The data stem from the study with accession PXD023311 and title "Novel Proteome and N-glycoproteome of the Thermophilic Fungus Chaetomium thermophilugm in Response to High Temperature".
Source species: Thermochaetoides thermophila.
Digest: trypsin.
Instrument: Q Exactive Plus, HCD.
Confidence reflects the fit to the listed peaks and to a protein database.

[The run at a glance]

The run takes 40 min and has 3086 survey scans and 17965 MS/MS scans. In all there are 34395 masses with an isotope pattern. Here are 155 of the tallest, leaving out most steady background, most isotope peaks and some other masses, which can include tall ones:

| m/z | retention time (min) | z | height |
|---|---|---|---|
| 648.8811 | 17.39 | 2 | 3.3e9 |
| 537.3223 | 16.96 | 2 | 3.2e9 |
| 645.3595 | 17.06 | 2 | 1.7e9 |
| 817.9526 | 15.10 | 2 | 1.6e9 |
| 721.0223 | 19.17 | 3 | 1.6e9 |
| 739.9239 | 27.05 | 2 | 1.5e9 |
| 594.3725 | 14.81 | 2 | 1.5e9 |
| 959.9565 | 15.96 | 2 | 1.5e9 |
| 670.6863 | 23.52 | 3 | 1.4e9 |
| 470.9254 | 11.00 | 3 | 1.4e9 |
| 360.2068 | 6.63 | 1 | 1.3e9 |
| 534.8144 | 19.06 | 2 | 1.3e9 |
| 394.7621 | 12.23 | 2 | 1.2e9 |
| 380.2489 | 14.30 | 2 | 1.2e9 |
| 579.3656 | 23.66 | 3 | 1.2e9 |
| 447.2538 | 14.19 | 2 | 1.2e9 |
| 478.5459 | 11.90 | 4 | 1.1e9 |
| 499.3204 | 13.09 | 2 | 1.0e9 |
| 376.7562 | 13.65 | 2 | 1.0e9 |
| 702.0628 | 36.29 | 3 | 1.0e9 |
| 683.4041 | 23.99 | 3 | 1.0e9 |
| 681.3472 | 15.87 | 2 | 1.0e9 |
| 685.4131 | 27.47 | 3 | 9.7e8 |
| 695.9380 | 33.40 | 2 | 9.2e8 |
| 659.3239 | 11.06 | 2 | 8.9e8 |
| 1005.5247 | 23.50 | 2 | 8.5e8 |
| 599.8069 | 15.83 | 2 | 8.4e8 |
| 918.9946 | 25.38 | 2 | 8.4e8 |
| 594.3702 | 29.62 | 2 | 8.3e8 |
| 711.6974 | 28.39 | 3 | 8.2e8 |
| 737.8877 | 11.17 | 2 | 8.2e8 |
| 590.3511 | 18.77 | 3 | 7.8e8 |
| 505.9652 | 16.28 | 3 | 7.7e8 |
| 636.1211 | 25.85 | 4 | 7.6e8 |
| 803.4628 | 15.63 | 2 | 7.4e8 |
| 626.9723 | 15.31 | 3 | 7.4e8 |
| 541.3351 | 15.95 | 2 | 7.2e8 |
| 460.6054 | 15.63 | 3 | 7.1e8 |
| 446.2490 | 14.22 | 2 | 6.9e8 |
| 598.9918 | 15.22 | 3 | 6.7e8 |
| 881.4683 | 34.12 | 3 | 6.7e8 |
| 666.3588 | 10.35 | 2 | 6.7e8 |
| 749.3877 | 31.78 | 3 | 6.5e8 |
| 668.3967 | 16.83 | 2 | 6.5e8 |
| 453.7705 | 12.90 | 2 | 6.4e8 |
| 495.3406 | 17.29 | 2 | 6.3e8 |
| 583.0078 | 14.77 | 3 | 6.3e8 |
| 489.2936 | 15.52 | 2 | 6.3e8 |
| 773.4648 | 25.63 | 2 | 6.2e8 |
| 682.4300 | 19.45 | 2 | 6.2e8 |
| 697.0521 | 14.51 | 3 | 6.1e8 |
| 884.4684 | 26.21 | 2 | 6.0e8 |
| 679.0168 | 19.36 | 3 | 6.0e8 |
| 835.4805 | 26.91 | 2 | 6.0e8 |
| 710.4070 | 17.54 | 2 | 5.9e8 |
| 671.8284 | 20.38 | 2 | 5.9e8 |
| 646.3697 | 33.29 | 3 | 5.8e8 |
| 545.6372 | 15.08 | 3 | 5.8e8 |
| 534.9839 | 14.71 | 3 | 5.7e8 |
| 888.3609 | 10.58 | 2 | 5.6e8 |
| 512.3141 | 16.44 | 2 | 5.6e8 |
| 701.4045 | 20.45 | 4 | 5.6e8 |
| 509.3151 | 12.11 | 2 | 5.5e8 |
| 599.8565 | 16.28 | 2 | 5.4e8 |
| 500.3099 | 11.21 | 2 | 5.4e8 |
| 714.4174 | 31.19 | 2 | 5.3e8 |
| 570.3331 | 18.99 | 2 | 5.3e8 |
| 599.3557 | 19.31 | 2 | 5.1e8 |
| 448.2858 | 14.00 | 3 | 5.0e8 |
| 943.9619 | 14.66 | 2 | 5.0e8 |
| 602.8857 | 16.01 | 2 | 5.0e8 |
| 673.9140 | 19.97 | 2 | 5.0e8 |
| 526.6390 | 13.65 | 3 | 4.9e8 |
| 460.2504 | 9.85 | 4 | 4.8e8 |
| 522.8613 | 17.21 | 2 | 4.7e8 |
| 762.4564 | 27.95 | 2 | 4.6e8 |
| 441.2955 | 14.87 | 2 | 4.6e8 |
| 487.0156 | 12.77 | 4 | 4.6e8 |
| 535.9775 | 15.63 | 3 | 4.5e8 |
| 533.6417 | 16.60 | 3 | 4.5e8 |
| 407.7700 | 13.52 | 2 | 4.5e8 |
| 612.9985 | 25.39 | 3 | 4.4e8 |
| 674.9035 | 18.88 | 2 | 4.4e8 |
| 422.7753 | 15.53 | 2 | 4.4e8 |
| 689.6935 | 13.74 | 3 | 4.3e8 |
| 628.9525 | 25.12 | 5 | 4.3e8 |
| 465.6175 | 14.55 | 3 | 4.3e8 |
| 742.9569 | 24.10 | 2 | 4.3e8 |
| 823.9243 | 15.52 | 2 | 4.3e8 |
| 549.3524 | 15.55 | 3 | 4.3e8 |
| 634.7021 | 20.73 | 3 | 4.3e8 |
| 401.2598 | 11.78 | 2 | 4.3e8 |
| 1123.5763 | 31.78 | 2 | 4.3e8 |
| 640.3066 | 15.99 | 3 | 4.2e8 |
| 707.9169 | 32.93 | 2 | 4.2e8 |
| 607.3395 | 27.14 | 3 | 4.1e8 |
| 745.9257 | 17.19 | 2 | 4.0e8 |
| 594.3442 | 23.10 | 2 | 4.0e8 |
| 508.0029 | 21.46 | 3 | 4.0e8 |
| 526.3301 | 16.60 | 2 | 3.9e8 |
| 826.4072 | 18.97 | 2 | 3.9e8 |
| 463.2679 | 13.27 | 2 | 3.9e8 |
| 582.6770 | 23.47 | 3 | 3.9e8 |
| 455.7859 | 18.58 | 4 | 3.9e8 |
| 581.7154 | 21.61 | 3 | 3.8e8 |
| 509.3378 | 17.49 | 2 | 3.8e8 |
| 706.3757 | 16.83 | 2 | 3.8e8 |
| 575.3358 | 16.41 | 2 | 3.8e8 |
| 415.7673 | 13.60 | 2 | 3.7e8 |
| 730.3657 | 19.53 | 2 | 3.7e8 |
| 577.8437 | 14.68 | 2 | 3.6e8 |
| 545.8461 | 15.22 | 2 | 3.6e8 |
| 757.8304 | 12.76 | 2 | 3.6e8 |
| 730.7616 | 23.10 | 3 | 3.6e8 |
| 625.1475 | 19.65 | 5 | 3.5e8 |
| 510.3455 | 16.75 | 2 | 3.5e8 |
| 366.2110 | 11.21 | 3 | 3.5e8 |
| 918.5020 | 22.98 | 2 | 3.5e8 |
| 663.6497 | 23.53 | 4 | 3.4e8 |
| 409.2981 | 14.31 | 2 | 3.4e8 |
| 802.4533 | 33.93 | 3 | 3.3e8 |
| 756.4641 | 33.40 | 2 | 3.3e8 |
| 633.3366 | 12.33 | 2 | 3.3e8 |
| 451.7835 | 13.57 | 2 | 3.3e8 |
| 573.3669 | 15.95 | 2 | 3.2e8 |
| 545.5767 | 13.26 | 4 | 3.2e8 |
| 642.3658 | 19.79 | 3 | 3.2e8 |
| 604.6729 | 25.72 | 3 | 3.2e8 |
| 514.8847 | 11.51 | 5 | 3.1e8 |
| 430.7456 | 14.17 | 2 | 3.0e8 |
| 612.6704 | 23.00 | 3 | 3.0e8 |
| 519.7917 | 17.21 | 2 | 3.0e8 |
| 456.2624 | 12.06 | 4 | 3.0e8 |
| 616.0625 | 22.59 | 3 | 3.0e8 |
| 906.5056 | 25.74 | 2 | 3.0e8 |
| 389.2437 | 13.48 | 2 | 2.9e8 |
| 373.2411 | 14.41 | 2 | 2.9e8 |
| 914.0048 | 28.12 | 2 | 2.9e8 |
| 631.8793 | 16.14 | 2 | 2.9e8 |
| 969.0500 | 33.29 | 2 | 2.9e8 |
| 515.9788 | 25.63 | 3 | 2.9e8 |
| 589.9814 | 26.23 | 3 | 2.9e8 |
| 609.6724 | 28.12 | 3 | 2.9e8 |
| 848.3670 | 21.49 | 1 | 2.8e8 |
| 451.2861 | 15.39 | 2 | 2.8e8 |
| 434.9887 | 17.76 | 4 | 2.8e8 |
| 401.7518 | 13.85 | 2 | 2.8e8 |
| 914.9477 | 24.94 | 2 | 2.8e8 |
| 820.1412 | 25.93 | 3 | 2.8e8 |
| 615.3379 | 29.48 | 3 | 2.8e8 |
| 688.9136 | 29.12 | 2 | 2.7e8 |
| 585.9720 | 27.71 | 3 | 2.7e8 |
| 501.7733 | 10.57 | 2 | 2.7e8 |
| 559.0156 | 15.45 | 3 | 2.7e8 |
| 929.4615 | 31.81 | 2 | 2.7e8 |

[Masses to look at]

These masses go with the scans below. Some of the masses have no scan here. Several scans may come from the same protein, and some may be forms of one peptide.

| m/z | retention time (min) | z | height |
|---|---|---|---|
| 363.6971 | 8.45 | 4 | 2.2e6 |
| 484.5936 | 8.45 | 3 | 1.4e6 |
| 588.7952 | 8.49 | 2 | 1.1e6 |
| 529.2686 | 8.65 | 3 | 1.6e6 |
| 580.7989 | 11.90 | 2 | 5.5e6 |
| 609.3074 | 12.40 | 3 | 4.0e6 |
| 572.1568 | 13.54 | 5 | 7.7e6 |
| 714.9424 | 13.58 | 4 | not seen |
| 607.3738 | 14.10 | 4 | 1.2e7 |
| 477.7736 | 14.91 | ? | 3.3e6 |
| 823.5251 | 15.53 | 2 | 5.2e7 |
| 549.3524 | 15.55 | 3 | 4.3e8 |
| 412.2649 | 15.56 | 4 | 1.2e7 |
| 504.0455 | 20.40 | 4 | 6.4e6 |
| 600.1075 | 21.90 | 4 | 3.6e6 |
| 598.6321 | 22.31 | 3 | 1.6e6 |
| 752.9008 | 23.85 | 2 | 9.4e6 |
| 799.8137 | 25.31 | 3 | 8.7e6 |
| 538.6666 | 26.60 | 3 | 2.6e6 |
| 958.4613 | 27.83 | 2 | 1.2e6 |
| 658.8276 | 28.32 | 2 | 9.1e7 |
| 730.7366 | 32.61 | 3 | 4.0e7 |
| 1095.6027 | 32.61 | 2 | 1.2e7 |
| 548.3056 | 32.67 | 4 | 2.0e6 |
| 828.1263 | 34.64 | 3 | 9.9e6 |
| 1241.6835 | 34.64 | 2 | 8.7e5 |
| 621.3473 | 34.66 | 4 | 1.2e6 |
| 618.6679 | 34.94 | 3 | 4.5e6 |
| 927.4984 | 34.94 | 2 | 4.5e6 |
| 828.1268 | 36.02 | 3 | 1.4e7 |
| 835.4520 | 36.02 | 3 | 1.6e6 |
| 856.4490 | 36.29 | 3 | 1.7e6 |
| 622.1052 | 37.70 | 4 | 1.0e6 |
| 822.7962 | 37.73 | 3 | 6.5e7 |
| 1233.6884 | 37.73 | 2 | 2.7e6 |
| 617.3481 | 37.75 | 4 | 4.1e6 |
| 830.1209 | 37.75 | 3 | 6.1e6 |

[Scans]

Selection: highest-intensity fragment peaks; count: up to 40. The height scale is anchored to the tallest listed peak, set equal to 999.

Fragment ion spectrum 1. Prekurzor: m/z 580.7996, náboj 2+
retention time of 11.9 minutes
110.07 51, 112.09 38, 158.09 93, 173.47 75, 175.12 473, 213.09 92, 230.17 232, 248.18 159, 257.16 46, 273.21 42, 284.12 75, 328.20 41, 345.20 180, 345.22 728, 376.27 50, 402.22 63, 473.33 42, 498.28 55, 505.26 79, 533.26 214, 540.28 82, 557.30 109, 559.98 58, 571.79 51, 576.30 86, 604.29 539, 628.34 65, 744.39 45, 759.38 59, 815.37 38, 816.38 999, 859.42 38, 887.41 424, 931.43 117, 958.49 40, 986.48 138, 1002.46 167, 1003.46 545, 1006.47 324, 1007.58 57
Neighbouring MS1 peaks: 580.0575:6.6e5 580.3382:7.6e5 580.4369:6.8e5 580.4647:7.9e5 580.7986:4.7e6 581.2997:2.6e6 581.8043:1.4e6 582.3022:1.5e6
Likeliest peptide: [+229.1629]-DGMAPDAVR
Probability: 99%
Fragment annotation: 112.09: imm R-NH3; 158.09: y1-NH3; 175.12: y1; 213.09: internal-PD; 230.17: cleaved tag; 257.16: y2-NH3; 284.12: internal-APD; 328.20: y3-NH3; 345.20: b1; 345.22: y3; 402.22: b2; 505.26: a3; 533.26: b3; 540.28: y5-NH3; 557.30: y5; 571.79: prec-H2O 2+; 576.30: a4; 604.29: b4; 628.34: y6; 759.38: y7; 816.38: b6; 859.42: a7; 887.41: b7; 958.49: a8; 986.48: b8

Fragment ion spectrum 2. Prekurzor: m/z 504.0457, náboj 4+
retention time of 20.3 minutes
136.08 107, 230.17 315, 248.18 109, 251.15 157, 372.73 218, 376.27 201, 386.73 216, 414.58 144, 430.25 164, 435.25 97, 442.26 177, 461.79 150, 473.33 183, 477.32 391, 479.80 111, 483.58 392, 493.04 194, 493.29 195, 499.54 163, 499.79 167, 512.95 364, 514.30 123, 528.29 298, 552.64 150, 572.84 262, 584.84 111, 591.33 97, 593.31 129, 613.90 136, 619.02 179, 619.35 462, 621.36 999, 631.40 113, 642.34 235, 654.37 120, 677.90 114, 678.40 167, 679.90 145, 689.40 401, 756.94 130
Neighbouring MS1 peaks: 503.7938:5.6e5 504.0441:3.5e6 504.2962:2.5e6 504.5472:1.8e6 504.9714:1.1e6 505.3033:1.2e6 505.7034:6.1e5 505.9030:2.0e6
Likeliest peptide: [+229.1629]-RDGTLPWLRPDTK[+229.1629]
Probability: 99%
Fragment annotation: 230.17: cleaved tag; 251.15: b2 2+; 376.27: y1; 386.73: b5 2+; 414.58: y8 3+; 435.25: b6 2+; 442.26: b9 3+; 477.32: y2; 479.80: y6 2+; 499.54: prec-H2O 4+; 499.79: prec-NH3 4+; 512.95: b11 3+; 528.29: b7 2+; 572.84: y7 2+; 584.84: b8 2+; 621.36: y8 2+; 642.34: b4-NH3; 654.37: b9-NH3 2+; 677.90: y9 2+; 689.40: y4; 756.94: y11 2+

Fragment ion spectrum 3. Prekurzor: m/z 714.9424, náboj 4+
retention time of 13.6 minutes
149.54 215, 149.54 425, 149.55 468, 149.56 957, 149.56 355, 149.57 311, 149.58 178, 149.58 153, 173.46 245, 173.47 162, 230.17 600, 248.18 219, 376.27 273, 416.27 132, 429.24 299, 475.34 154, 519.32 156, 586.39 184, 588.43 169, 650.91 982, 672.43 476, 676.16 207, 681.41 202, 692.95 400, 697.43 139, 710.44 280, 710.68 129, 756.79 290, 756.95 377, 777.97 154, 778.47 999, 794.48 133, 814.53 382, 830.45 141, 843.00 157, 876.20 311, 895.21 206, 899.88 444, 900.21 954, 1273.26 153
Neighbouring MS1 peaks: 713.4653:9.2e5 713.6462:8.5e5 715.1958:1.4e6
Likeliest peptide: [+229.1629]-AK[+229.1629]QEAK[+229.1629]PN[+0.9840]EK[+229.1629]PELVK[+229.1629] isolated at M+1
Probability: 90%
Fragment annotation: 230.17: cleaved tag; 376.27: y1; 475.34: y2; 519.32: b8 3+; 586.39: y6 2+; 588.43: y3; 650.91: y7 2+; 672.43: b6 2+; 681.41: b10 3+; 710.44: prec-NH3 4+; 756.79: b12 3+; 756.95: y9 2+; 778.47: b8 2+; 794.48: b13 3+; 814.53: y5; 843.00: b9 2+

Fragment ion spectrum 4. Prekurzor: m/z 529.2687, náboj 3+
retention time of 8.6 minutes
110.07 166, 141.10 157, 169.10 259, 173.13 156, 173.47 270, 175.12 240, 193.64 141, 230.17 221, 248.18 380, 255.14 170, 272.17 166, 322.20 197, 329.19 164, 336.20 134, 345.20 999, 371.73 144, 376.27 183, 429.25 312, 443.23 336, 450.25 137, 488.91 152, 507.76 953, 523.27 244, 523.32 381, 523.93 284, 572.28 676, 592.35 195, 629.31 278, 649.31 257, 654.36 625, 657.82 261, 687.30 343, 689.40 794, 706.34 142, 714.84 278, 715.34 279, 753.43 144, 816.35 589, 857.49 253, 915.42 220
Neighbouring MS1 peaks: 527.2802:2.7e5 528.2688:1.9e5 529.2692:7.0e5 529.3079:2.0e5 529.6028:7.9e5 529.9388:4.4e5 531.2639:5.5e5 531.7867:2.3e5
Likeliest peptide: [+229.1629]-RPGMVEDENGPR
Probability: 99%
Fragment annotation: 175.12: y1; 193.64: b1 2+; 230.17: cleaved tag; 255.14: y2-NH3; 272.17: y2; 329.19: y3; 336.20: b4 2+; 443.23: y4; 450.25: b6 2+; 507.76: b7 2+; 523.27: prec-H2O 3+; 523.32: b3-NH3; 572.28: y5; 629.31: b9 2+; 649.31: b10-NH3 2+; 654.36: b4-NH3; 657.82: b10 2+; 687.30: y6; 706.34: b11 2+; 753.43: b5-NH3; 816.35: y7; 915.42: y8

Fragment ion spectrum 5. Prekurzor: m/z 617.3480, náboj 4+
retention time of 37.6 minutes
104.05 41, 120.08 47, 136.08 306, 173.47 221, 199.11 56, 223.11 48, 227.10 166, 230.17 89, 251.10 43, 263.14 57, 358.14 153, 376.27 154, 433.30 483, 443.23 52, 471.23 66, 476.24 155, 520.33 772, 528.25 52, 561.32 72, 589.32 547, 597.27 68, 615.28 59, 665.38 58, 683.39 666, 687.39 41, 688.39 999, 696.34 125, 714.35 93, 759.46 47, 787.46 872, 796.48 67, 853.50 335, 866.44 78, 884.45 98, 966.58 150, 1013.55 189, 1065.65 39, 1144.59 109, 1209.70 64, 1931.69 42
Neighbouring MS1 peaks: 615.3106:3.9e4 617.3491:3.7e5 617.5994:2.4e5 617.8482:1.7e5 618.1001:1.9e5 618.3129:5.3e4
Likeliest peptide: [+229.1629]-DMIVVPEMIGSVIGIYSGK[+229.1629]
Probability: 99%
Fragment annotation: 104.05: imm M; 136.08: imm Y; 199.11: internal-PE-CO; 223.11: internal-YS-CO; 227.10: internal-PE; 230.17: cleaved tag; 251.10: internal-YS; 358.14: internal-PEM; 376.27: y1; 433.30: y2; 471.23: internal-PEMI; 476.24: b2; 520.33: y3; 528.25: internal-PEMIG; 561.32: a3; 589.32: b3; 615.28: internal-PEMIGS; 665.38: y4-H2O; 683.39: y4; 688.39: b4; 759.46: a5; 787.46: b5; 796.48: y5; 853.50: y6; 966.58: y7; 1013.55: b7; 1065.65: y8; 1144.59: b8; 1209.70: y10

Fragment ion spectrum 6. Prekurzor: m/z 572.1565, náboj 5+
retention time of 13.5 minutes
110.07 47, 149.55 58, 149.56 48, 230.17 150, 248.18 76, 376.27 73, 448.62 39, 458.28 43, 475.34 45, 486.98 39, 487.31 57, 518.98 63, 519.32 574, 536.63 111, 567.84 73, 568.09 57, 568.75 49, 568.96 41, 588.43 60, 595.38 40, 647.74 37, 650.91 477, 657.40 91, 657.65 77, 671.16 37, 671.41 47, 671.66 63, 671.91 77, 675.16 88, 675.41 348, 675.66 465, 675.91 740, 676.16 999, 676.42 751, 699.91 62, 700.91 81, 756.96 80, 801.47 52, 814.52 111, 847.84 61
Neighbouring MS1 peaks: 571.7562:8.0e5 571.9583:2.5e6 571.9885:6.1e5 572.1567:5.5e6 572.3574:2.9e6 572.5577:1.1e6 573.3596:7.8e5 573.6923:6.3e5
Likeliest peptide: [+229.1629]-AK[+229.1629]QEAK[+229.1629]PN[+0.9840]EK[+229.1629]PELVK[+229.1629] isolated at M+1
Probability: 65%
Fragment annotation: 230.17: cleaved tag; 376.27: y1; 448.62: b6 3+; 458.28: b4 2+; 475.34: y2; 519.32: b8 3+; 588.43: y3; 647.74: y11 3+; 650.91: y7 2+; 699.91: y8-NH3 2+; 756.96: y9 2+; 814.52: y5

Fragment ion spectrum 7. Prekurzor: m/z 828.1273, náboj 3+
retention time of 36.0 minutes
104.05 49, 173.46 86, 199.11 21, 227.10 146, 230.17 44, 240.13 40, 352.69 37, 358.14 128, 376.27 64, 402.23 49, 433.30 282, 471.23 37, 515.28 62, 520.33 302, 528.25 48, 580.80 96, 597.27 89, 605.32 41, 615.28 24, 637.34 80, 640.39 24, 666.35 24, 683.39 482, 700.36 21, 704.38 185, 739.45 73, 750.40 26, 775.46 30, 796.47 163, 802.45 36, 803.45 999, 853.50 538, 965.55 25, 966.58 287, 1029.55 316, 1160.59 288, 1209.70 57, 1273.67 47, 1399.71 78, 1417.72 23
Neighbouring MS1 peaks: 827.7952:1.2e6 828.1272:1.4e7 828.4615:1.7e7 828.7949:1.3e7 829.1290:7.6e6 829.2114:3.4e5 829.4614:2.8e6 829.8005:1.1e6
Relative to scan 5, the neutral mass is about 16.00 Da heavier. Shared peaks include that scan's y1, y2, y3, y4, y5, y6, y7 and y10. Moved by the same mass: scan 5's b3 to 605.32, b4 to 704.38, b5 to 803.45, b7 to 1029.55, b8 to 1160.59.
Likeliest peptide: [+229.1629]-DM[+15.9949]IVVPEMIGSVIGIYSGK[+229.1629]
Probability: 99%
Fragment annotation: 104.05: imm M; 199.11: internal-PE-CO; 227.10: internal-PE; 230.17: cleaved tag; 358.14: internal-PEM; 376.27: y1; 433.30: y2; 471.23: internal-PEMI; 520.33: y3; 528.25: internal-PEMIG; 605.32: b3; 615.28: internal-PEMIGS; 640.39: b4-CH4SO; 683.39: y4; 704.38: b4; 739.45: b5-CH4SO; 775.46: a5; 796.47: y5; 803.45: b5; 853.50: y6; 965.55: b7-CH4SO; 966.58: y7; 1029.55: b7; 1160.59: b8; 1209.70: y10; 1273.67: b9; 1399.71: b11-H2O; 1417.72: b11

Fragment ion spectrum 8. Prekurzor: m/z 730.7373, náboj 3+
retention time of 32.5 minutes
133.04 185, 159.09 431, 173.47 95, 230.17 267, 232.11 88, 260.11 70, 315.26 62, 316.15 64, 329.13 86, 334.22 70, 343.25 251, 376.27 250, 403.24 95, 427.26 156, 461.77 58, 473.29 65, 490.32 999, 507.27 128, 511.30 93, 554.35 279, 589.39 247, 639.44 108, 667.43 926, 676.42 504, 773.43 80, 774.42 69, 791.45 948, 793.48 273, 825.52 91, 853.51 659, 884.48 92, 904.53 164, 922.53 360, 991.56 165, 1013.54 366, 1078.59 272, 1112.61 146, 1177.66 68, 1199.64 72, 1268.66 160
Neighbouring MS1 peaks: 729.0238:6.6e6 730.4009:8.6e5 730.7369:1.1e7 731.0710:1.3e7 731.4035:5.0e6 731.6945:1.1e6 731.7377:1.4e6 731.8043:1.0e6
Likeliest peptide: [+229.1629]-IPNLWC[+57.0215]VSSIDSVNK[+229.1629]
Probability: 99%
Fragment annotation: 133.04: imm C(cam); 159.09: imm W; 230.17: cleaved tag; 232.11: internal-C[+57.0215]V-CO; 260.11: internal-C[+57.0215]V; 315.26: a1; 316.15: internal-SID; 343.25: b1; 376.27: y1; 473.29: y2-NH3; 490.32: y2; 554.35: b3; 589.39: y3; 639.44: a4; 667.43: b4; 676.42: y4; 773.43: y5-H2O; 774.42: y5-NH3; 791.45: y5; 825.52: a5; 853.51: b5; 904.53: y6; 991.56: y7; 1013.54: b6; 1078.59: y8; 1112.61: b7; 1177.66: y9; 1199.64: b8; 1268.66: b9-H2O

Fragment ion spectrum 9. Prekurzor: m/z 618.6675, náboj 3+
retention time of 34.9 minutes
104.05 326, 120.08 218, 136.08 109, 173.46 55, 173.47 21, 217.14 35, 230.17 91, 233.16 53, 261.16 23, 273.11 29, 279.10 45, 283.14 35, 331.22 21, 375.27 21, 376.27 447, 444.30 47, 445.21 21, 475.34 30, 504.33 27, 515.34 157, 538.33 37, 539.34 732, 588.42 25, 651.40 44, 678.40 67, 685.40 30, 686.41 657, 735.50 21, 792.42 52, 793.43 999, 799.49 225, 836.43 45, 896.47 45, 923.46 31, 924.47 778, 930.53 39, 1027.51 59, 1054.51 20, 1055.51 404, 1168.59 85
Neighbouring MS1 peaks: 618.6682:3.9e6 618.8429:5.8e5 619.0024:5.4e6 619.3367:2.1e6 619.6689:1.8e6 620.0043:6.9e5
Likeliest peptide: [+229.1629]-TLAYDMMLFYK[+229.1629]
Probability: 99%
Fragment annotation: 104.05: imm M; 120.08: imm F; 136.08: imm Y; 230.17: cleaved tag; 233.16: internal-LF-CO; 261.16: internal-LF; 279.10: internal-YD; 331.22: b1; 376.27: y1; 444.30: b2; 515.34: b3; 539.34: y2; 678.40: b4; 686.41: y3; 793.43: b5; 799.49: y4; 896.47: a6; 924.47: b6; 930.53: y5; 1027.51: a7; 1055.51: b7; 1168.59: b8

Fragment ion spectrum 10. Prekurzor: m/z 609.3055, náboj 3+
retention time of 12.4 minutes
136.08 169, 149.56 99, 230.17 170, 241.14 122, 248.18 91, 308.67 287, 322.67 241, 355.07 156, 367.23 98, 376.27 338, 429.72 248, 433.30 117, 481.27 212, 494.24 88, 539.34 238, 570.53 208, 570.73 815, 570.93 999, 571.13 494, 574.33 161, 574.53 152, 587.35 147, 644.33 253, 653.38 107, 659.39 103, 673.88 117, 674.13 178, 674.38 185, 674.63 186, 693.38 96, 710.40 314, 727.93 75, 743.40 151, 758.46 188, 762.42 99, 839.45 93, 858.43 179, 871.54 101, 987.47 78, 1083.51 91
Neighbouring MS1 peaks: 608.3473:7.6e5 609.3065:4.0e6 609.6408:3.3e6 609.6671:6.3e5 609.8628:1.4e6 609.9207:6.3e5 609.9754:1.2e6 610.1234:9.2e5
Likeliest peptide: [+229.1629]-HNYVDEEGNYK[+229.1629]
Probability: 99%
Fragment annotation: 136.08: imm Y; 230.17: cleaved tag; 241.14: b2 2+; 322.67: b3 2+; 367.23: b1; 376.27: y1; 429.72: b5 2+; 481.27: b2; 494.24: b6 2+; 539.34: y2; 644.33: b3; 653.38: y3; 693.38: y4-NH3; 710.40: y4; 743.40: b4; 839.45: y5; 858.43: b5; 987.47: b6; 1083.51: y7

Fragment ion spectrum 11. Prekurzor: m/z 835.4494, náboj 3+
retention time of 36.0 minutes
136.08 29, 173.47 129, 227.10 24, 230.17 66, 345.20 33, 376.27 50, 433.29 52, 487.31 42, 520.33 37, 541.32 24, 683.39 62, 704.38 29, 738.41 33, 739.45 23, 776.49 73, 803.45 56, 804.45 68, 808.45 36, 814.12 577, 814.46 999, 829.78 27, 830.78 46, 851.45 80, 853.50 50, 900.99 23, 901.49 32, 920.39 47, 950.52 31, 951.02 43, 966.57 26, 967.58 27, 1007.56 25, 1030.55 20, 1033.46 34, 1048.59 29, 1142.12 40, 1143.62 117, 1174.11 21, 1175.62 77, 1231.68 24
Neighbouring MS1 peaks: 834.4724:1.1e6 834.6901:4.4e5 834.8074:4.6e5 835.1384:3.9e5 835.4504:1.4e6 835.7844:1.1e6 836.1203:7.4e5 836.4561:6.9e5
Likeliest peptide: no confident match

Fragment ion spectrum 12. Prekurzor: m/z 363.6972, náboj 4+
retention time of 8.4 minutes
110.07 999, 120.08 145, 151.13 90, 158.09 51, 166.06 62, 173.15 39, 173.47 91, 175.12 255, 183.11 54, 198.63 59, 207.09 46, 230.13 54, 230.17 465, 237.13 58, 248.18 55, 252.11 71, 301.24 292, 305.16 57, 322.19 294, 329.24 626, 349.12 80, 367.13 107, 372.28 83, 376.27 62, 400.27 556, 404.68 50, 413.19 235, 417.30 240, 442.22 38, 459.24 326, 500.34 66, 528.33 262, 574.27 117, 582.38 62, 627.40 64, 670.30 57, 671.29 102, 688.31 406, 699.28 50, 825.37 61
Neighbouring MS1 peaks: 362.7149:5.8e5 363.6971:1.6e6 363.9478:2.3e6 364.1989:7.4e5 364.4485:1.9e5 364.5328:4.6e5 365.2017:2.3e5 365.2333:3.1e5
Likeliest peptide: [+229.1629]-VAQVHNDHFR
Probability: 99%
Fragment annotation: 110.07: imm H; 120.08: imm F; 158.09: y1-NH3; 175.12: y1; 230.13: y3 2+; 230.17: cleaved tag; 237.13: internal-VH; 252.11: internal-HN; 301.24: a1; 305.16: y2-NH3; 322.19: y2; 329.24: b1; 367.13: internal-HND; 372.28: a2; 400.27: b2; 404.68: y6-NH3 2+; 413.19: y6 2+; 442.22: y3-NH3; 459.24: y3; 500.34: a3; 528.33: b3; 574.27: y4; 627.40: b4; 670.30: y5-H2O; 671.29: y5-NH3; 688.31: y5; 825.37: y6

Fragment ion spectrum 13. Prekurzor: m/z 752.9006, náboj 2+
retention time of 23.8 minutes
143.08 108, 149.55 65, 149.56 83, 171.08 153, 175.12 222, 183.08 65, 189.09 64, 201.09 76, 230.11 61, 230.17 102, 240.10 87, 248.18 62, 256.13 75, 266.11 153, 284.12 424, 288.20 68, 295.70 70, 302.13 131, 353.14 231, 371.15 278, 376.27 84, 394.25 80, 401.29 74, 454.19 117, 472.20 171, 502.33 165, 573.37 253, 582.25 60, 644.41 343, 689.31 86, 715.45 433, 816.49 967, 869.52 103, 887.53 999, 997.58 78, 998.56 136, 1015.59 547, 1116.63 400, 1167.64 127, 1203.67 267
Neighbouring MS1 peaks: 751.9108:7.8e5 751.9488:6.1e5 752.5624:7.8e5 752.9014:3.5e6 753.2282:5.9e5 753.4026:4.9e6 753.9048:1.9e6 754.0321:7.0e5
Likeliest peptide: [+42.0106]-ASTSTQATAAATLLR
Probability: 99%
Fragment annotation: 143.08: internal-AA; 171.08: internal-ST-H2O; 175.12: y1; 183.08: b2-H2O; 189.09: internal-ST; 201.09: b2; 230.11: internal-TQ; 284.12: b3-H2O; 288.20: y2; 302.13: b3; 371.15: b4-H2O; 401.29: y3; 472.20: b5-H2O; 502.33: y4; 573.37: y5; 644.41: y6; 689.31: b7; 715.45: y7; 816.49: y8; 869.52: y9-H2O; 887.53: y9; 997.58: y10-H2O; 998.56: y10-NH3; 1015.59: y10; 1116.63: y11; 1203.67: y12

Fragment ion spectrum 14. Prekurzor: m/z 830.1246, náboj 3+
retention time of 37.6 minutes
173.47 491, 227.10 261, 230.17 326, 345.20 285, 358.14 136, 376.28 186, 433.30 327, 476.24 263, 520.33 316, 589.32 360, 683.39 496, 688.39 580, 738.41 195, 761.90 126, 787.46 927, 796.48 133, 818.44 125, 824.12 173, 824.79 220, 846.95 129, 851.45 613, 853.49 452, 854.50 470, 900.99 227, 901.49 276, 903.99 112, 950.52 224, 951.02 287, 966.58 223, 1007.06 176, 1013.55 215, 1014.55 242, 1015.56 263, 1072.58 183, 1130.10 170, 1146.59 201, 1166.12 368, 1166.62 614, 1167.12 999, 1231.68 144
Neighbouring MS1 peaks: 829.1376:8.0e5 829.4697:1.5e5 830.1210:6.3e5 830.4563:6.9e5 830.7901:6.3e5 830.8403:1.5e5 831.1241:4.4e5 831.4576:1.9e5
Likeliest peptide: unassigned

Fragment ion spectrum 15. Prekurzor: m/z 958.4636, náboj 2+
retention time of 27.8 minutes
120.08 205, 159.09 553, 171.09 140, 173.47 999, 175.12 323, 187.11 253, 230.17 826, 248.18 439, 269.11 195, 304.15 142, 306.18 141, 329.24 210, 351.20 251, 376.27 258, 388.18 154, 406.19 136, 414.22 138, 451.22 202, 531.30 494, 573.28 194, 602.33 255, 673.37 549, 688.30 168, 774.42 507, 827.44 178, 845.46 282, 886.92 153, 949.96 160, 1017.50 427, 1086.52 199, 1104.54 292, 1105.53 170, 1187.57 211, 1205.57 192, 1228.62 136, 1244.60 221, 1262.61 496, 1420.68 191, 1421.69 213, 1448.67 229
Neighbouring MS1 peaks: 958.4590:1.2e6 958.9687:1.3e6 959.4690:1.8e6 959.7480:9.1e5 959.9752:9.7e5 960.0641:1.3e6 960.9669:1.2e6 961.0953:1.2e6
Likeliest peptide: [+229.1629]-GGNDDEGPLTWAEAVR
Probability: 35%
Fragment annotation: 159.09: imm W; 175.12: y1; 230.17: cleaved tag; 573.28: b4; 688.30: b5; 949.96: prec-NH3 2+; 1228.62: y11

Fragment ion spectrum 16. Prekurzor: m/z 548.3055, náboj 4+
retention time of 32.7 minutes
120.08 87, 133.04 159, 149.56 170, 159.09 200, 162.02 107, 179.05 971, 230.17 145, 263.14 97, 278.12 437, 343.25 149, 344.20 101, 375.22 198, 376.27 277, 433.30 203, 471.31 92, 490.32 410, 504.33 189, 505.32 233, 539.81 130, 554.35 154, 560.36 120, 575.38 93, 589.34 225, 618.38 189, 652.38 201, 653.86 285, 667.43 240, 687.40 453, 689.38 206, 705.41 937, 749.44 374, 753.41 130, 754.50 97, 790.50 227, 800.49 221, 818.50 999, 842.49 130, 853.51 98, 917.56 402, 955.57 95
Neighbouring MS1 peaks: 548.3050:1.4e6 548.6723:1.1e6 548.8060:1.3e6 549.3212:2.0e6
Same neutral mass as scan 8, in a different charge state and at about the same time. The peaks in common include that scan's b1, b3, b4, b5, y1 and y2.
Likeliest peptide: [+229.1629]-IPNLWC[+57.0215]VSSIDSVNK[+229.1629]
Probability: 99%
Fragment annotation: 133.04: imm C(cam); 159.09: imm W; 230.17: cleaved tag; 343.25: b1; 376.27: y1; 490.32: y2; 554.35: b3; 667.43: b4; 853.51: b5

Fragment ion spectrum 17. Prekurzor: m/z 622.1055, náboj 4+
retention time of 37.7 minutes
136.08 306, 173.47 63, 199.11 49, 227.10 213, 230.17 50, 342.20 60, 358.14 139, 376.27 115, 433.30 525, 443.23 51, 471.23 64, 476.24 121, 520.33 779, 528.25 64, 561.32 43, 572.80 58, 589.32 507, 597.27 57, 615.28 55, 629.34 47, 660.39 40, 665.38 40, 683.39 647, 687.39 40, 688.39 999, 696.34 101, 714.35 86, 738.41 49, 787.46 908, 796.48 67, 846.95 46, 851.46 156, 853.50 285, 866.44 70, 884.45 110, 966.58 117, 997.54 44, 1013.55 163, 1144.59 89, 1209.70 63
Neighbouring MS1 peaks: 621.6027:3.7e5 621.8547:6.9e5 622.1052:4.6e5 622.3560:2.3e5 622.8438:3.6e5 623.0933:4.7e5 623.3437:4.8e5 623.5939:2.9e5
Likeliest peptide: [+229.1629]-DMIVVPEM[+15.9949]IGSVIGIYSGK[+229.1629] isolated at M+3
Probability: 90%
Fragment annotation: 136.08: imm Y; 199.11: internal-PE-CO; 227.10: internal-PE; 230.17: cleaved tag; 342.20: y4 2+; 376.27: y1; 433.30: y2; 476.24: b2; 520.33: y3; 561.32: a3; 589.32: b3; 660.39: a4; 665.38: y4-H2O; 683.39: y4; 688.39: b4; 787.46: b5; 796.48: y5; 853.50: y6; 966.58: y7; 1013.55: b7; 1209.70: y10

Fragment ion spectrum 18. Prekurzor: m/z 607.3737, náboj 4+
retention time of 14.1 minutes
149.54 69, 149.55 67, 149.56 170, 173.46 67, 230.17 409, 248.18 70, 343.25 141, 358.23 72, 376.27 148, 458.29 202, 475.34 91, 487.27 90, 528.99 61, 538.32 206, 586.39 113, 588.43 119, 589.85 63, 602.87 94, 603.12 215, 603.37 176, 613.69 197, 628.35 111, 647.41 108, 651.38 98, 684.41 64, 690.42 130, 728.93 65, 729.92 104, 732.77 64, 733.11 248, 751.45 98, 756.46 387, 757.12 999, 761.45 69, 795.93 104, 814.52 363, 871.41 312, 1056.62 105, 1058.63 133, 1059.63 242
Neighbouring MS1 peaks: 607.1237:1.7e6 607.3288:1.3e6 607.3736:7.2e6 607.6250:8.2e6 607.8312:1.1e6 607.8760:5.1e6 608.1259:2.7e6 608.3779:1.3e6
Likeliest peptide: [+229.1629]-QEAK[+229.1629]PNEK[+229.1629]PELVK[+229.1629]
Probability: 99%
Fragment annotation: 230.17: cleaved tag; 358.23: b1; 376.27: y1; 458.29: b4 2+; 475.34: y2; 487.27: b2; 538.32: b8 3+; 586.39: y6 2+; 588.43: y3; 602.87: prec-H2O 4+; 603.12: prec-NH3 4+; 603.37: prec-NH3 4+ M+1; 613.69: b10 3+; 628.35: b7 2+; 647.41: y11 3+; 651.38: b11 3+; 684.41: b12 3+; 690.42: y12 3+; 756.46: y9 2+; 814.52: y5

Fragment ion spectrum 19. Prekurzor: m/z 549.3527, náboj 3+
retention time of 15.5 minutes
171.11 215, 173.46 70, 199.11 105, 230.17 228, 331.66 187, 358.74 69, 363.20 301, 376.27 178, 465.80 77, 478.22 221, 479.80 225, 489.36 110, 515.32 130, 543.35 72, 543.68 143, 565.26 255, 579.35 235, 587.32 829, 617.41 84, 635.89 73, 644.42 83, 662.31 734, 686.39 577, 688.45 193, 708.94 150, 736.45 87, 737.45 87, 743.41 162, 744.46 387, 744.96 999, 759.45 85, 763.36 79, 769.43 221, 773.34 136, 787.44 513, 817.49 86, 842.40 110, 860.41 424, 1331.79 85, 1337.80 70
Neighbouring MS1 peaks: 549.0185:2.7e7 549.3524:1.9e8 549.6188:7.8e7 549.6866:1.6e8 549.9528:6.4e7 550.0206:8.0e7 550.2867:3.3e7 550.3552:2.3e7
Likeliest peptide: [+229.1629]-EK[+229.1629]LEAQIK[+229.1629]
Probability: 99%
Fragment annotation: 230.17: cleaved tag; 358.74: b2 2+; 376.27: y1; 479.80: b4 2+; 489.36: y2; 515.32: b5 2+; 543.35: prec-H2O 3+; 543.68: prec-NH3 3+; 579.35: b6 2+; 617.41: y3; 635.89: b7 2+; 644.42: y7 2+; 688.45: y4; 817.49: y5
Probably co-isolated: [+229.1629]-IEDVTPTPSDSTR/3 at m/z 549.62, with 363.20: y3; 478.22: y4; 565.26: y5; 587.32: b3; 662.31: y6; 686.39: b4; 763.36: y7; 787.44: b5; 860.41: y8

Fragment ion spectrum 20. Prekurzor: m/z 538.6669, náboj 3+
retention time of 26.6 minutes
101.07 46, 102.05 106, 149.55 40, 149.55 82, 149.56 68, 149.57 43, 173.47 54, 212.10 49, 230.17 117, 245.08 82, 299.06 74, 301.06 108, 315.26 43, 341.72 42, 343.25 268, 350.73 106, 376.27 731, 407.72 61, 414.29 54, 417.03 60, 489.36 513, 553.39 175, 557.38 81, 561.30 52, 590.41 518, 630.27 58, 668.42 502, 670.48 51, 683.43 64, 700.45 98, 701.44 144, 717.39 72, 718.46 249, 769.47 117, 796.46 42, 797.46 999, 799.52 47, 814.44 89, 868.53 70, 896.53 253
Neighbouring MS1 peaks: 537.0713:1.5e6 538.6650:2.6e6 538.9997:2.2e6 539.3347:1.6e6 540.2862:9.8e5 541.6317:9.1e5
Likeliest peptide: [+229.1629]-LPLDEVQTIK[+229.1629]
Probability: 99%
Fragment annotation: 101.07: imm Q; 102.05: imm E; 230.17: cleaved tag; 245.08: internal-DE; 315.26: a1; 343.25: b1; 350.73: y4-H2O 2+; 376.27: y1; 489.36: y2; 553.39: b3; 590.41: y3; 668.42: b4; 700.45: y4-H2O; 701.44: y4-NH3; 718.46: y4; 769.47: a5; 797.46: b5; 799.52: y5-H2O; 868.53: a6; 896.53: b6
Probably co-isolated: [+229.1629]-LITLEPGVESAVR/3 at m/z 538.32, with 557.38: b3; 561.30: y5; 717.39: y7; 814.44: y8

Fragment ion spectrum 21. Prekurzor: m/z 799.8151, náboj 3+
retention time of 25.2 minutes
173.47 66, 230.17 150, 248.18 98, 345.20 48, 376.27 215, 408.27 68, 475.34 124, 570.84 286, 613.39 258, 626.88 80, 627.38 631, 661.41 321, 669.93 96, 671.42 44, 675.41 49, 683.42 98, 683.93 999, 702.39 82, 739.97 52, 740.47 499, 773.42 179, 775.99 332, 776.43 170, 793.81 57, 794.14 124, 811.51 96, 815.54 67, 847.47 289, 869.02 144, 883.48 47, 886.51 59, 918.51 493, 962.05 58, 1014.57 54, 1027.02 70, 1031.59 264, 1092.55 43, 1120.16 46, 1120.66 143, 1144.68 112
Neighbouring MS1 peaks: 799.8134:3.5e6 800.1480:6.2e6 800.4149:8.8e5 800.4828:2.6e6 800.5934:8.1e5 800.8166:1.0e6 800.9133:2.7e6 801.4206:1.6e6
Likeliest peptide: [+229.1629]-DIK[+229.1629]PNNLLIAADGEVK[+229.1629]
Probability: 99%
Fragment annotation: 230.17: cleaved tag; 345.20: b1; 376.27: y1; 408.27: b3 2+; 475.34: y2; 570.84: b6 2+; 627.38: b7 2+; 661.41: y4; 675.41: b8-NH3 2+; 683.93: b8 2+; 740.47: b9 2+; 775.99: b10 2+; 776.43: y5; 793.81: prec-H2O 3+; 794.14: prec-NH3 3+; 811.51: b11 2+; 815.54: b3; 847.47: y6; 869.02: b12 2+; 918.51: y7; 962.05: b14 2+; 1014.57: y8-NH3; 1031.59: y8; 1144.68: y9

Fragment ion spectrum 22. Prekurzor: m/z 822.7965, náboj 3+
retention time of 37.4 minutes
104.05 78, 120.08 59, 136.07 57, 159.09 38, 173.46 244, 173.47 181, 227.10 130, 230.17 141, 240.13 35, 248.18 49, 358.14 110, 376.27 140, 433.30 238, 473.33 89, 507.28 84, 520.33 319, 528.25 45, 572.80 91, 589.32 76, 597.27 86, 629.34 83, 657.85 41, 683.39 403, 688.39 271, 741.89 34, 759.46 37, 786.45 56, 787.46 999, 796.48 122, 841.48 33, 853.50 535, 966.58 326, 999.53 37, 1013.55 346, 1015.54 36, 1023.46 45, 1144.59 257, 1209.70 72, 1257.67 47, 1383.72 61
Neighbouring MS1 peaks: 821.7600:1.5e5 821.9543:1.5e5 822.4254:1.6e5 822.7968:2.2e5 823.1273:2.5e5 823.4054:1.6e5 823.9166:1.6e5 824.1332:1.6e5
Same neutral mass as scan 5, in a different charge state and at about the same time. The peaks in common include that scan's y1, y2, y3, y4, y5, y6, y7 and y10.
Likeliest peptide: [+229.1629]-DMIVVPEMIGSVIGIYSGK[+229.1629]
Probability: 99%
Fragment annotation: 104.05: imm M; 136.07: imm Y; 227.10: internal-PE; 230.17: cleaved tag; 358.14: internal-PEM; 376.27: y1; 433.30: y2; 520.33: y3; 528.25: internal-PEMIG; 589.32: b3; 683.39: y4; 688.39: b4; 759.46: a5; 787.46: b5; 796.48: y5; 853.50: y6; 966.58: y7; 1013.55: b7; 1144.59: b8; 1209.70: y10; 1257.67: b9; 1383.72: b11-H2O

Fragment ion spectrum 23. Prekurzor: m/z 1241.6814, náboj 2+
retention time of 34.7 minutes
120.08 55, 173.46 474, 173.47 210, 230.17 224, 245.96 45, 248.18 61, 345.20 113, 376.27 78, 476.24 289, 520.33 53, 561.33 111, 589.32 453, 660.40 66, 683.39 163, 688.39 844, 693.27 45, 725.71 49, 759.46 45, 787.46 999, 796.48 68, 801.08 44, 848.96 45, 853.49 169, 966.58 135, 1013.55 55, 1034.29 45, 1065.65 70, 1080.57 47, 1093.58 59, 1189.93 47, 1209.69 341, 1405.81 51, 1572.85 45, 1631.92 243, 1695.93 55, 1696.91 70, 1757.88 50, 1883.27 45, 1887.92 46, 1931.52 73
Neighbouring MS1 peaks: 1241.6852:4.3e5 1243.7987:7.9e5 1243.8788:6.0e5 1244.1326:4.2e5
Same neutral mass as scan 7, in a different charge state. A modification may sit on another residue here, which would move the fragments between the two sites. The peaks in common include scan 7's y1, y3, y4, y5, y6, y7 and y10.
Likeliest peptide: [+229.1629]-DMIVVPEM[+15.9949]IGSVIGIYSGK[+229.1629]
Probability: 99%
Fragment annotation: 230.17: cleaved tag; 345.20: b1; 376.27: y1; 476.24: b2; 520.33: y3; 561.33: a3; 589.32: b3; 660.40: a4; 683.39: y4; 688.39: b4; 759.46: a5; 787.46: b5; 796.48: y5; 853.49: y6; 966.58: y7; 1013.55: b7; 1065.65: y8; 1209.69: y10; 1631.92: y14-CH4SO; 1695.93: y14

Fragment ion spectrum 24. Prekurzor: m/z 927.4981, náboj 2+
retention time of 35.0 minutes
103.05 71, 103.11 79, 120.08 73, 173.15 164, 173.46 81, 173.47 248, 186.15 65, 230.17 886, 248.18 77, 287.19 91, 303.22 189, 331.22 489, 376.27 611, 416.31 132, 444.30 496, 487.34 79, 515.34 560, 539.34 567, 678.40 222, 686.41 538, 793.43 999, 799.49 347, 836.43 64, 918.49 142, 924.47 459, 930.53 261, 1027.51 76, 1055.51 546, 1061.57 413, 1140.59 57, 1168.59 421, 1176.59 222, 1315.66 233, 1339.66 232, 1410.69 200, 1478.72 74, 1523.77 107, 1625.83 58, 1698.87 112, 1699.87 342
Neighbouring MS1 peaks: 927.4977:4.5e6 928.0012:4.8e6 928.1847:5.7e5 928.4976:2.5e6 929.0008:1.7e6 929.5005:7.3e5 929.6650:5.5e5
The same neutral mass as scan 9, in a different charge state and at about the same time. Recurring here: scan 9's b6, b7, b8, y1, y2, y3, y4 and y5.
Likeliest peptide: [+229.1629]-TLAYDMMLFYK[+229.1629]
Probability: 99%
Fragment annotation: 120.08: imm F; 230.17: cleaved tag; 303.22: a1; 331.22: b1; 376.27: y1; 416.31: a2; 444.30: b2; 487.34: a3; 515.34: b3; 539.34: y2; 678.40: b4; 686.41: y3; 793.43: b5; 799.49: y4; 918.49: prec-H2O 2+; 924.47: b6; 930.53: y5; 1027.51: a7; 1055.51: b7; 1061.57: y6; 1140.59: a8; 1168.59: b8; 1176.59: y7; 1315.66: b9; 1339.66: y8; 1410.69: y9; 1478.72: b10; 1523.77: y10

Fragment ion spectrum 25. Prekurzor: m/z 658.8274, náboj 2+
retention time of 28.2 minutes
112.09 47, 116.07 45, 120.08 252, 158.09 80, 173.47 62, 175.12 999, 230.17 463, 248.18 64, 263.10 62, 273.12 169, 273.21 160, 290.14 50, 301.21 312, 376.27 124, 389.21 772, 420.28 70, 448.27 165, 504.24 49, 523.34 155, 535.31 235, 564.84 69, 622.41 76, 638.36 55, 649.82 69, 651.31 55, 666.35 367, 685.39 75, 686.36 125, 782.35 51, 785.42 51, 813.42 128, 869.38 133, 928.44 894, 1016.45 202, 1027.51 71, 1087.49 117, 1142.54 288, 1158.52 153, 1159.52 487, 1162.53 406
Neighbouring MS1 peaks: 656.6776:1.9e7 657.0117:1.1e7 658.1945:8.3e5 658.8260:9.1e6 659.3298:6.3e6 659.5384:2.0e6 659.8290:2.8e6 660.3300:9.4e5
Likeliest peptide: [+229.1629]-AFSMFDVDR
Probability: 99%
Fragment annotation: 112.09: imm R-NH3; 120.08: imm F; 158.09: y1-NH3; 175.12: y1; 230.17: cleaved tag; 263.10: internal-FD; 273.12: y2-NH3; 273.21: a1; 290.14: y2; 301.21: b1; 389.21: y3; 420.28: a2; 448.27: b2; 504.24: y4; 535.31: b3; 649.82: prec-H2O 2+; 651.31: y5; 666.35: b4; 782.35: y6; 785.42: a5; 813.42: b5; 869.38: y7; 928.44: b6; 1016.45: y8; 1027.51: b7; 1142.54: b8

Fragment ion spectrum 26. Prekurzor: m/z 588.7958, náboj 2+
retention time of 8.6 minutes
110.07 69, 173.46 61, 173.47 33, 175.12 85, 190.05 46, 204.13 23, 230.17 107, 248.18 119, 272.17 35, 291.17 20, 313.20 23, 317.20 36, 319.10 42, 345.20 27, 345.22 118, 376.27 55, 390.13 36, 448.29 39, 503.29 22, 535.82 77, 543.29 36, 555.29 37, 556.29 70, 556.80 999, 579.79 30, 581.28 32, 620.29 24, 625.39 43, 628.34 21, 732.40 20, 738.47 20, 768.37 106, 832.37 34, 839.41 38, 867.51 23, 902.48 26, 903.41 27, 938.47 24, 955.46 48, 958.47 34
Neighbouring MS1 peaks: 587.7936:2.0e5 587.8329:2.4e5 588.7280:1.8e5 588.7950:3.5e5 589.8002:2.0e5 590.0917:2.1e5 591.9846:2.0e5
Relative to scan 1, this peptide measures about 15.99 Da heavier. Shared peaks include that scan's b1, y1, y3 and y6. Shifted by that mass: that scan's b4 to 620.29, b6 to 832.37, b7 to 903.41.
Likeliest peptide: [+229.1629]-DGM[+15.9949]APDAVR
Probability: 90%
Fragment annotation: 175.12: y1; 230.17: cleaved tag; 317.20: a1; 345.20: b1; 345.22: y3; 556.29: b4-CH4SO; 556.80: prec-CH4SO 2+; 579.79: prec-H2O 2+; 620.29: b4; 628.34: y6; 768.37: b6-CH4SO; 832.37: b6; 839.41: b7-CH4SO; 903.41: b7; 938.47: b8-CH4SO

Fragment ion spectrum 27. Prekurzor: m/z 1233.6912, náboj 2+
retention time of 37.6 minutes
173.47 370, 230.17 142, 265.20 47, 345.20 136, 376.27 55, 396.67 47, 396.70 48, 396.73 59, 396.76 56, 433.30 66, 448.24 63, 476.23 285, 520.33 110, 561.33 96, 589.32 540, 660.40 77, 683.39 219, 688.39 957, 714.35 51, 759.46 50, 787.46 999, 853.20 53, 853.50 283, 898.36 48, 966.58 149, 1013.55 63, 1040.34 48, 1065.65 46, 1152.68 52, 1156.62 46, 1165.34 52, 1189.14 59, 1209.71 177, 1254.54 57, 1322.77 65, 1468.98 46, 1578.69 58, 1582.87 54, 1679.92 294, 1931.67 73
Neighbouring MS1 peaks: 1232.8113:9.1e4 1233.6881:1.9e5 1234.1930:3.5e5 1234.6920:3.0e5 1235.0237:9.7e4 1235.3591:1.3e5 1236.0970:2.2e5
The same neutral mass as scan 22, in a different charge state and at about the same time. The peaks in common include scan 22's b7, y1, y2, y3, y4, y6, y7 and y10.
Likeliest peptide: [+229.1629]-DMIVVPEMIGSVIGIYSGK[+229.1629]
Probability: 99%
Fragment annotation: 230.17: cleaved tag; 345.20: b1; 376.27: y1; 433.30: y2; 448.24: a2; 476.23: b2; 520.33: y3; 561.33: a3; 589.32: b3; 660.40: a4; 683.39: y4; 688.39: b4; 759.46: a5; 787.46: b5; 853.50: y6; 966.58: y7; 1013.55: b7; 1065.65: y8; 1152.68: y9; 1209.71: y10; 1582.87: y13; 1679.92: y14

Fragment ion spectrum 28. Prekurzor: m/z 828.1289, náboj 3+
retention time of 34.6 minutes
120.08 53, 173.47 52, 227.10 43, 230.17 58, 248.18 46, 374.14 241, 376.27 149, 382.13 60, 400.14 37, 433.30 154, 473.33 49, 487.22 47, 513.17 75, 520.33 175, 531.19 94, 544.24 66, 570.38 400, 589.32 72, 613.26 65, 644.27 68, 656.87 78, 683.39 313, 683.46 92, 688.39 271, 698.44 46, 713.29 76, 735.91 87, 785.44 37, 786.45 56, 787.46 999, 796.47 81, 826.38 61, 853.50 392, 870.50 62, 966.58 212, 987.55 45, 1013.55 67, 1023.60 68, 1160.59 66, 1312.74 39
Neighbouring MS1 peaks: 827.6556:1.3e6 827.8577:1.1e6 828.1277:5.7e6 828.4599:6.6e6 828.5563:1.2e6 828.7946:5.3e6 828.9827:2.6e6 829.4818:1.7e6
The same precursor as scan 7. A modification may sit on another residue here, which would move the fragments between the two sites. Recurring here: scan 7's b8, y1, y2, y3, y4, y5, y6 and y7.
Likeliest peptide: [+229.1629]-DMIVVPEM[+15.9949]IGSVIGIYSGK[+229.1629]
Probability: 99%
Fragment annotation: 227.10: internal-PE; 230.17: cleaved tag; 374.14: internal-PEM[+15.9949]; 376.27: y1; 433.30: y2; 487.22: internal-PEM[+15.9949]I; 520.33: y3; 544.24: internal-PEM[+15.9949]IG; 589.32: b3; 683.39: y4; 688.39: b4; 787.46: b5; 796.47: y5; 853.50: y6; 966.58: y7; 1013.55: b7; 1160.59: b8

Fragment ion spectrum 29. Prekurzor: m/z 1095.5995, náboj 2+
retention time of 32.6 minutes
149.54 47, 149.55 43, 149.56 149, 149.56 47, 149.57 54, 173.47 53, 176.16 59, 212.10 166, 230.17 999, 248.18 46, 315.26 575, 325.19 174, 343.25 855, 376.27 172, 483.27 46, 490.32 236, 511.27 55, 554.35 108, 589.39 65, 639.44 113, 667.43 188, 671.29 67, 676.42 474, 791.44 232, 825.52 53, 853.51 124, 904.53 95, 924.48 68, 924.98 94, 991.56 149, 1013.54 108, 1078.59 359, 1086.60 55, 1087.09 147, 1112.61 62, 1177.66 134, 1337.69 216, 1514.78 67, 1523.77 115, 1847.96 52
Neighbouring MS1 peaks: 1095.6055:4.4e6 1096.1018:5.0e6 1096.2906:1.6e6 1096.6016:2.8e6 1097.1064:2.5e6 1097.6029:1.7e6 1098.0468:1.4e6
Same neutral mass as scan 8, in a different charge state and at about the same time. Shared peaks include that scan's y2, y3, y4, y5, y6, y7, y8 and y9.
Likeliest peptide: [+229.1629]-IPNLWC[+57.0215]VSSIDSVNK[+229.1629]
Probability: 99%
Fragment annotation: 212.10: internal-PN; 230.17: cleaved tag; 315.26: a1; 325.19: internal-PNL; 343.25: b1; 376.27: y1; 490.32: y2; 511.27: internal-PNLW; 554.35: b3; 589.39: y3; 639.44: a4; 667.43: b4; 671.29: internal-PNLWC[+57.0215]; 676.42: y4; 791.44: y5; 825.52: a5; 853.51: b5; 904.53: y6; 924.48: y14 2+; 924.98: y14 2+ M+1; 991.56: y7; 1013.54: b6; 1078.59: y8; 1086.60: prec-H2O 2+; 1087.09: prec-NH3 2+; 1112.61: b7; 1177.66: y9; 1337.69: y10; 1514.78: b11; 1523.77: y11; 1847.96: y14

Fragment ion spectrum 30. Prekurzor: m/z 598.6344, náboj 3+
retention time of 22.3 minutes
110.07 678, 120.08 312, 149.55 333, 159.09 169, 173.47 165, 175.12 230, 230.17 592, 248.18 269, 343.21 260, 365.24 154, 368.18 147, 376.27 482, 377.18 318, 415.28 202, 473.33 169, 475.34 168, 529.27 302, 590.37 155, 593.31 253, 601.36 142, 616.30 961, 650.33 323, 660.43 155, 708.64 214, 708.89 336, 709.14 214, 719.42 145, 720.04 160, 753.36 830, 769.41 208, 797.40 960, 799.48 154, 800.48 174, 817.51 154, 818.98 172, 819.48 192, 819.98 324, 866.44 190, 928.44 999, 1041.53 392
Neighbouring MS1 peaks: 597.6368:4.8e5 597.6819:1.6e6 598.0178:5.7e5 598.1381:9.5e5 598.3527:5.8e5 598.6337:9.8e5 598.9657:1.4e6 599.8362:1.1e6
Likeliest peptide: [+229.1629]-FTDGFMIHSGQ[+0.9840]PAR
Probability: 95%
Fragment annotation: 110.07: imm H; 120.08: imm F; 175.12: y1; 230.17: cleaved tag; 343.21: y3; 368.18: y7-H2O 2+; 377.18: y7 2+; 529.27: y5; 593.31: b3; 616.30: y6; 650.33: b4; 753.36: y7; 769.41: a5; 797.40: b5; 866.44: y8; 928.44: b6; 1041.53: b7

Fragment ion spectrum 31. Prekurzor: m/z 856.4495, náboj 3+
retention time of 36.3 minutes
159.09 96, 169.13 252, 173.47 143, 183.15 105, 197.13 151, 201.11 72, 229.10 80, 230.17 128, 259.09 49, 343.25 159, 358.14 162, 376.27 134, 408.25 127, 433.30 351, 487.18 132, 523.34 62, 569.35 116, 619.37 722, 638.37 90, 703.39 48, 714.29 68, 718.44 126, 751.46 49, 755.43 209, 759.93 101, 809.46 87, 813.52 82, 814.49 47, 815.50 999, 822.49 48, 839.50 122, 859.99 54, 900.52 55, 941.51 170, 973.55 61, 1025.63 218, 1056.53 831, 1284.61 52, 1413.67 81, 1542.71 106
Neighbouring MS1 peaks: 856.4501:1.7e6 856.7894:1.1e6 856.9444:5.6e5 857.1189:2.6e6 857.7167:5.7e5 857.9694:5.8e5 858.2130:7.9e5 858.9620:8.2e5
Likeliest peptide: [+229.1629]-LPEWWDPMEEPIPVWGK[+229.1629]
Probability: 99%
Fragment annotation: 159.09: imm W; 169.13: internal-PV-CO; 197.13: internal-PV; 201.11: internal-PM-CO; 229.10: internal-PM; 230.17: cleaved tag; 259.09: internal-EE; 343.25: b1; 358.14: internal-PME; 376.27: y1; 408.25: y5 2+; 433.30: y2; 487.18: internal-PMEE; 569.35: b3; 619.37: y3; 714.29: internal-PEWWD; 718.44: y4; 755.43: b4; 815.50: y5; 941.51: b5; 1025.63: y7; 1056.53: b6; 1413.67: b9; 1542.71: b10

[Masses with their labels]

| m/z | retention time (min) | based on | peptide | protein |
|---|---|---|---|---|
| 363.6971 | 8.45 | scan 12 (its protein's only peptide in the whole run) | [+229.1629]-VAQVHNDHFR | Peptidase A1 domain-containing protein (G0SGN4) (rests on one peptide) |
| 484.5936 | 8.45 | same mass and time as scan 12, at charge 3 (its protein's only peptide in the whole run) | [+229.1629]-VAQVHNDHFR | Peptidase A1 domain-containing protein (G0SGN4) (rests on one peptide) |
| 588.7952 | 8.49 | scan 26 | [+229.1629]-DGM[+15.9949]APDAVR | Protein kinase domain-containing protein (G0SFC6) |
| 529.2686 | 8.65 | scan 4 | [+229.1629]-RPGMVEDENGPR | Protein kinase domain-containing protein (G0SFC6) |
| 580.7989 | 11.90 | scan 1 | [+229.1629]-DGMAPDAVR | Protein kinase domain-containing protein (G0SFC6) |
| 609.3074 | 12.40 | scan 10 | [+229.1629]-HNYVDEEGNYK[+229.1629] | Importin N-terminal domain-containing protein (G0SFF4) |
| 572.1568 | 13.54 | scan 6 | [+229.1629]-AK[+229.1629]QEAK[+229.1629]PN[+0.9840]EK[+229.1629]PELVK[+229.1629] isolated at M+1 (uncertain) | 40S ribosomal protein s15-like protein (G0S084), if the peptide is right |
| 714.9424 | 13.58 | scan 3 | [+229.1629]-AK[+229.1629]QEAK[+229.1629]PN[+0.9840]EK[+229.1629]PELVK[+229.1629] isolated at M+1 | 40S ribosomal protein s15-like protein (G0S084) |
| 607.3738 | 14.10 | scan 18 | [+229.1629]-QEAK[+229.1629]PNEK[+229.1629]PELVK[+229.1629] | 40S ribosomal protein s15-like protein (G0S084) |
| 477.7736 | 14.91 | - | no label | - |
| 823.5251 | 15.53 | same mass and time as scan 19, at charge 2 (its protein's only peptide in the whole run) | [+229.1629]-EK[+229.1629]LEAQIK[+229.1629] | Dynein light chain (G0SCS3) (rests on one peptide) |
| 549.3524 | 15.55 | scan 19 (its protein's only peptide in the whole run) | [+229.1629]-EK[+229.1629]LEAQIK[+229.1629] | Dynein light chain (G0SCS3) (rests on one peptide) |
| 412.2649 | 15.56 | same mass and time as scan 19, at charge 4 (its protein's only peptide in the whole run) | [+229.1629]-EK[+229.1629]LEAQIK[+229.1629] | Dynein light chain (G0SCS3) (rests on one peptide) |
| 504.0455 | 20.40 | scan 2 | [+229.1629]-RDGTLPWLRPDTK[+229.1629] | S-adenosylmethionine synthase (G0S098) |
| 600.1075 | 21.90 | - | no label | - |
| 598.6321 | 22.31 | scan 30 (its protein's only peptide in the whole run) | [+229.1629]-FTDGFMIHSGQ[+0.9840]PAR | 40S ribosomal protein S3 (G0S6I7) (rests on one peptide) |
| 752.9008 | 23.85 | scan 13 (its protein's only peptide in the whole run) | [+42.0106]-ASTSTQATAAATLLR | Ubiquitin-conjugating enzyme E2 2 (G0S6R1) (rests on one peptide) |
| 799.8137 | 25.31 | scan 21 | [+229.1629]-DIK[+229.1629]PNNLLIAADGEVK[+229.1629] | Protein kinase domain-containing protein (G0SFC6) |
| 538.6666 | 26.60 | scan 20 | [+229.1629]-LPLDEVQTIK[+229.1629] | Importin N-terminal domain-containing protein (G0SFF4) |
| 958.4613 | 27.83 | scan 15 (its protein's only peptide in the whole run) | [+229.1629]-GGNDDEGPLTWAEAVR (only a guess) | DNA-directed RNA polymerase-like protein (G0S7V7), if the peptide is right (rests on one peptide) |
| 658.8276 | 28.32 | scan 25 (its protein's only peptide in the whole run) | [+229.1629]-AFSMFDVDR | Arginase (G0SB67) (rests on one peptide) |
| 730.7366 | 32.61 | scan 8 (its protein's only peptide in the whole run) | [+229.1629]-IPNLWC[+57.0215]VSSIDSVNK[+229.1629] | Pyridoxal phosphate homeostasis protein (G0RYP2) (rests on one peptide) |
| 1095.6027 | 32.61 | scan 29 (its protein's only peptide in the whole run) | [+229.1629]-IPNLWC[+57.0215]VSSIDSVNK[+229.1629] | Pyridoxal phosphate homeostasis protein (G0RYP2) (rests on one peptide) |
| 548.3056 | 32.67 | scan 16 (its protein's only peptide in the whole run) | [+229.1629]-IPNLWC[+57.0215]VSSIDSVNK[+229.1629] | Pyridoxal phosphate homeostasis protein (G0RYP2) (rests on one peptide) |
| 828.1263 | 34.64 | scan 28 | [+229.1629]-DMIVVPEM[+15.9949]IGSVIGIYSGK[+229.1629] | 40S ribosomal protein s15-like protein (G0S084) |
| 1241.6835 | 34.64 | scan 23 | [+229.1629]-DMIVVPEM[+15.9949]IGSVIGIYSGK[+229.1629] | 40S ribosomal protein s15-like protein (G0S084) |
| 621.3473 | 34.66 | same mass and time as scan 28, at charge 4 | [+229.1629]-DMIVVPEM[+15.9949]IGSVIGIYSGK[+229.1629] | 40S ribosomal protein s15-like protein (G0S084) |
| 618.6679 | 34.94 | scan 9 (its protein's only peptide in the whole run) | [+229.1629]-TLAYDMMLFYK[+229.1629] | Mannan endo-1,6-alpha-mannosidase (G0S3F2) (rests on one peptide) |
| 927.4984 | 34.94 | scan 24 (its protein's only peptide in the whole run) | [+229.1629]-TLAYDMMLFYK[+229.1629] | Mannan endo-1,6-alpha-mannosidase (G0S3F2) (rests on one peptide) |
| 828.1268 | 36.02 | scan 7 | [+229.1629]-DM[+15.9949]IVVPEMIGSVIGIYSGK[+229.1629] | 40S ribosomal protein s15-like protein (G0S084) |
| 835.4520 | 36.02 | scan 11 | no label | - |
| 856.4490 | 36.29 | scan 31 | [+229.1629]-LPEWWDPMEEPIPVWGK[+229.1629] | Protein kinase domain-containing protein (G0SFC6) |
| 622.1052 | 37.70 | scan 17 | [+229.1629]-DMIVVPEM[+15.9949]IGSVIGIYSGK[+229.1629] isolated at M+3 | 40S ribosomal protein s15-like protein (G0S084) |
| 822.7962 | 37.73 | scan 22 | [+229.1629]-DMIVVPEMIGSVIGIYSGK[+229.1629] | 40S ribosomal protein s15-like protein (G0S084) |
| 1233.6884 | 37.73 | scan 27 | [+229.1629]-DMIVVPEMIGSVIGIYSGK[+229.1629] | 40S ribosomal protein s15-like protein (G0S084) |
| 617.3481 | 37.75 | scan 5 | [+229.1629]-DMIVVPEMIGSVIGIYSGK[+229.1629] | 40S ribosomal protein s15-like protein (G0S084) |
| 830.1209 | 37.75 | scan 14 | no label | - |

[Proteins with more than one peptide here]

- Scans 1, 4, 21, 26 and 31: 4 peptides of Protein kinase domain-containing protein (CTHT_0061570, G0SFC6, Chaetomium thermophilum). These scans cover residues 132-140, 220-235, 326-342 and 412-423 of its 437 residues.
- Scans 3, 5, 7, 17, 18, 22, 23, 27 and 28: 3 peptides of 40S ribosomal protein s15-like protein (CTHT_0009120, G0S084, Chaetomium thermophilum). These scans cover residues 71-85 and 90-108 of its 153 residues. Scan 6 may belong here too.
- Scans 10 and 20: 2 peptides of Importin N-terminal domain-containing protein (CTHT_0061850, G0SFF4, Chaetomium thermophilum). These scans cover residues 68-88 of its 958 residues.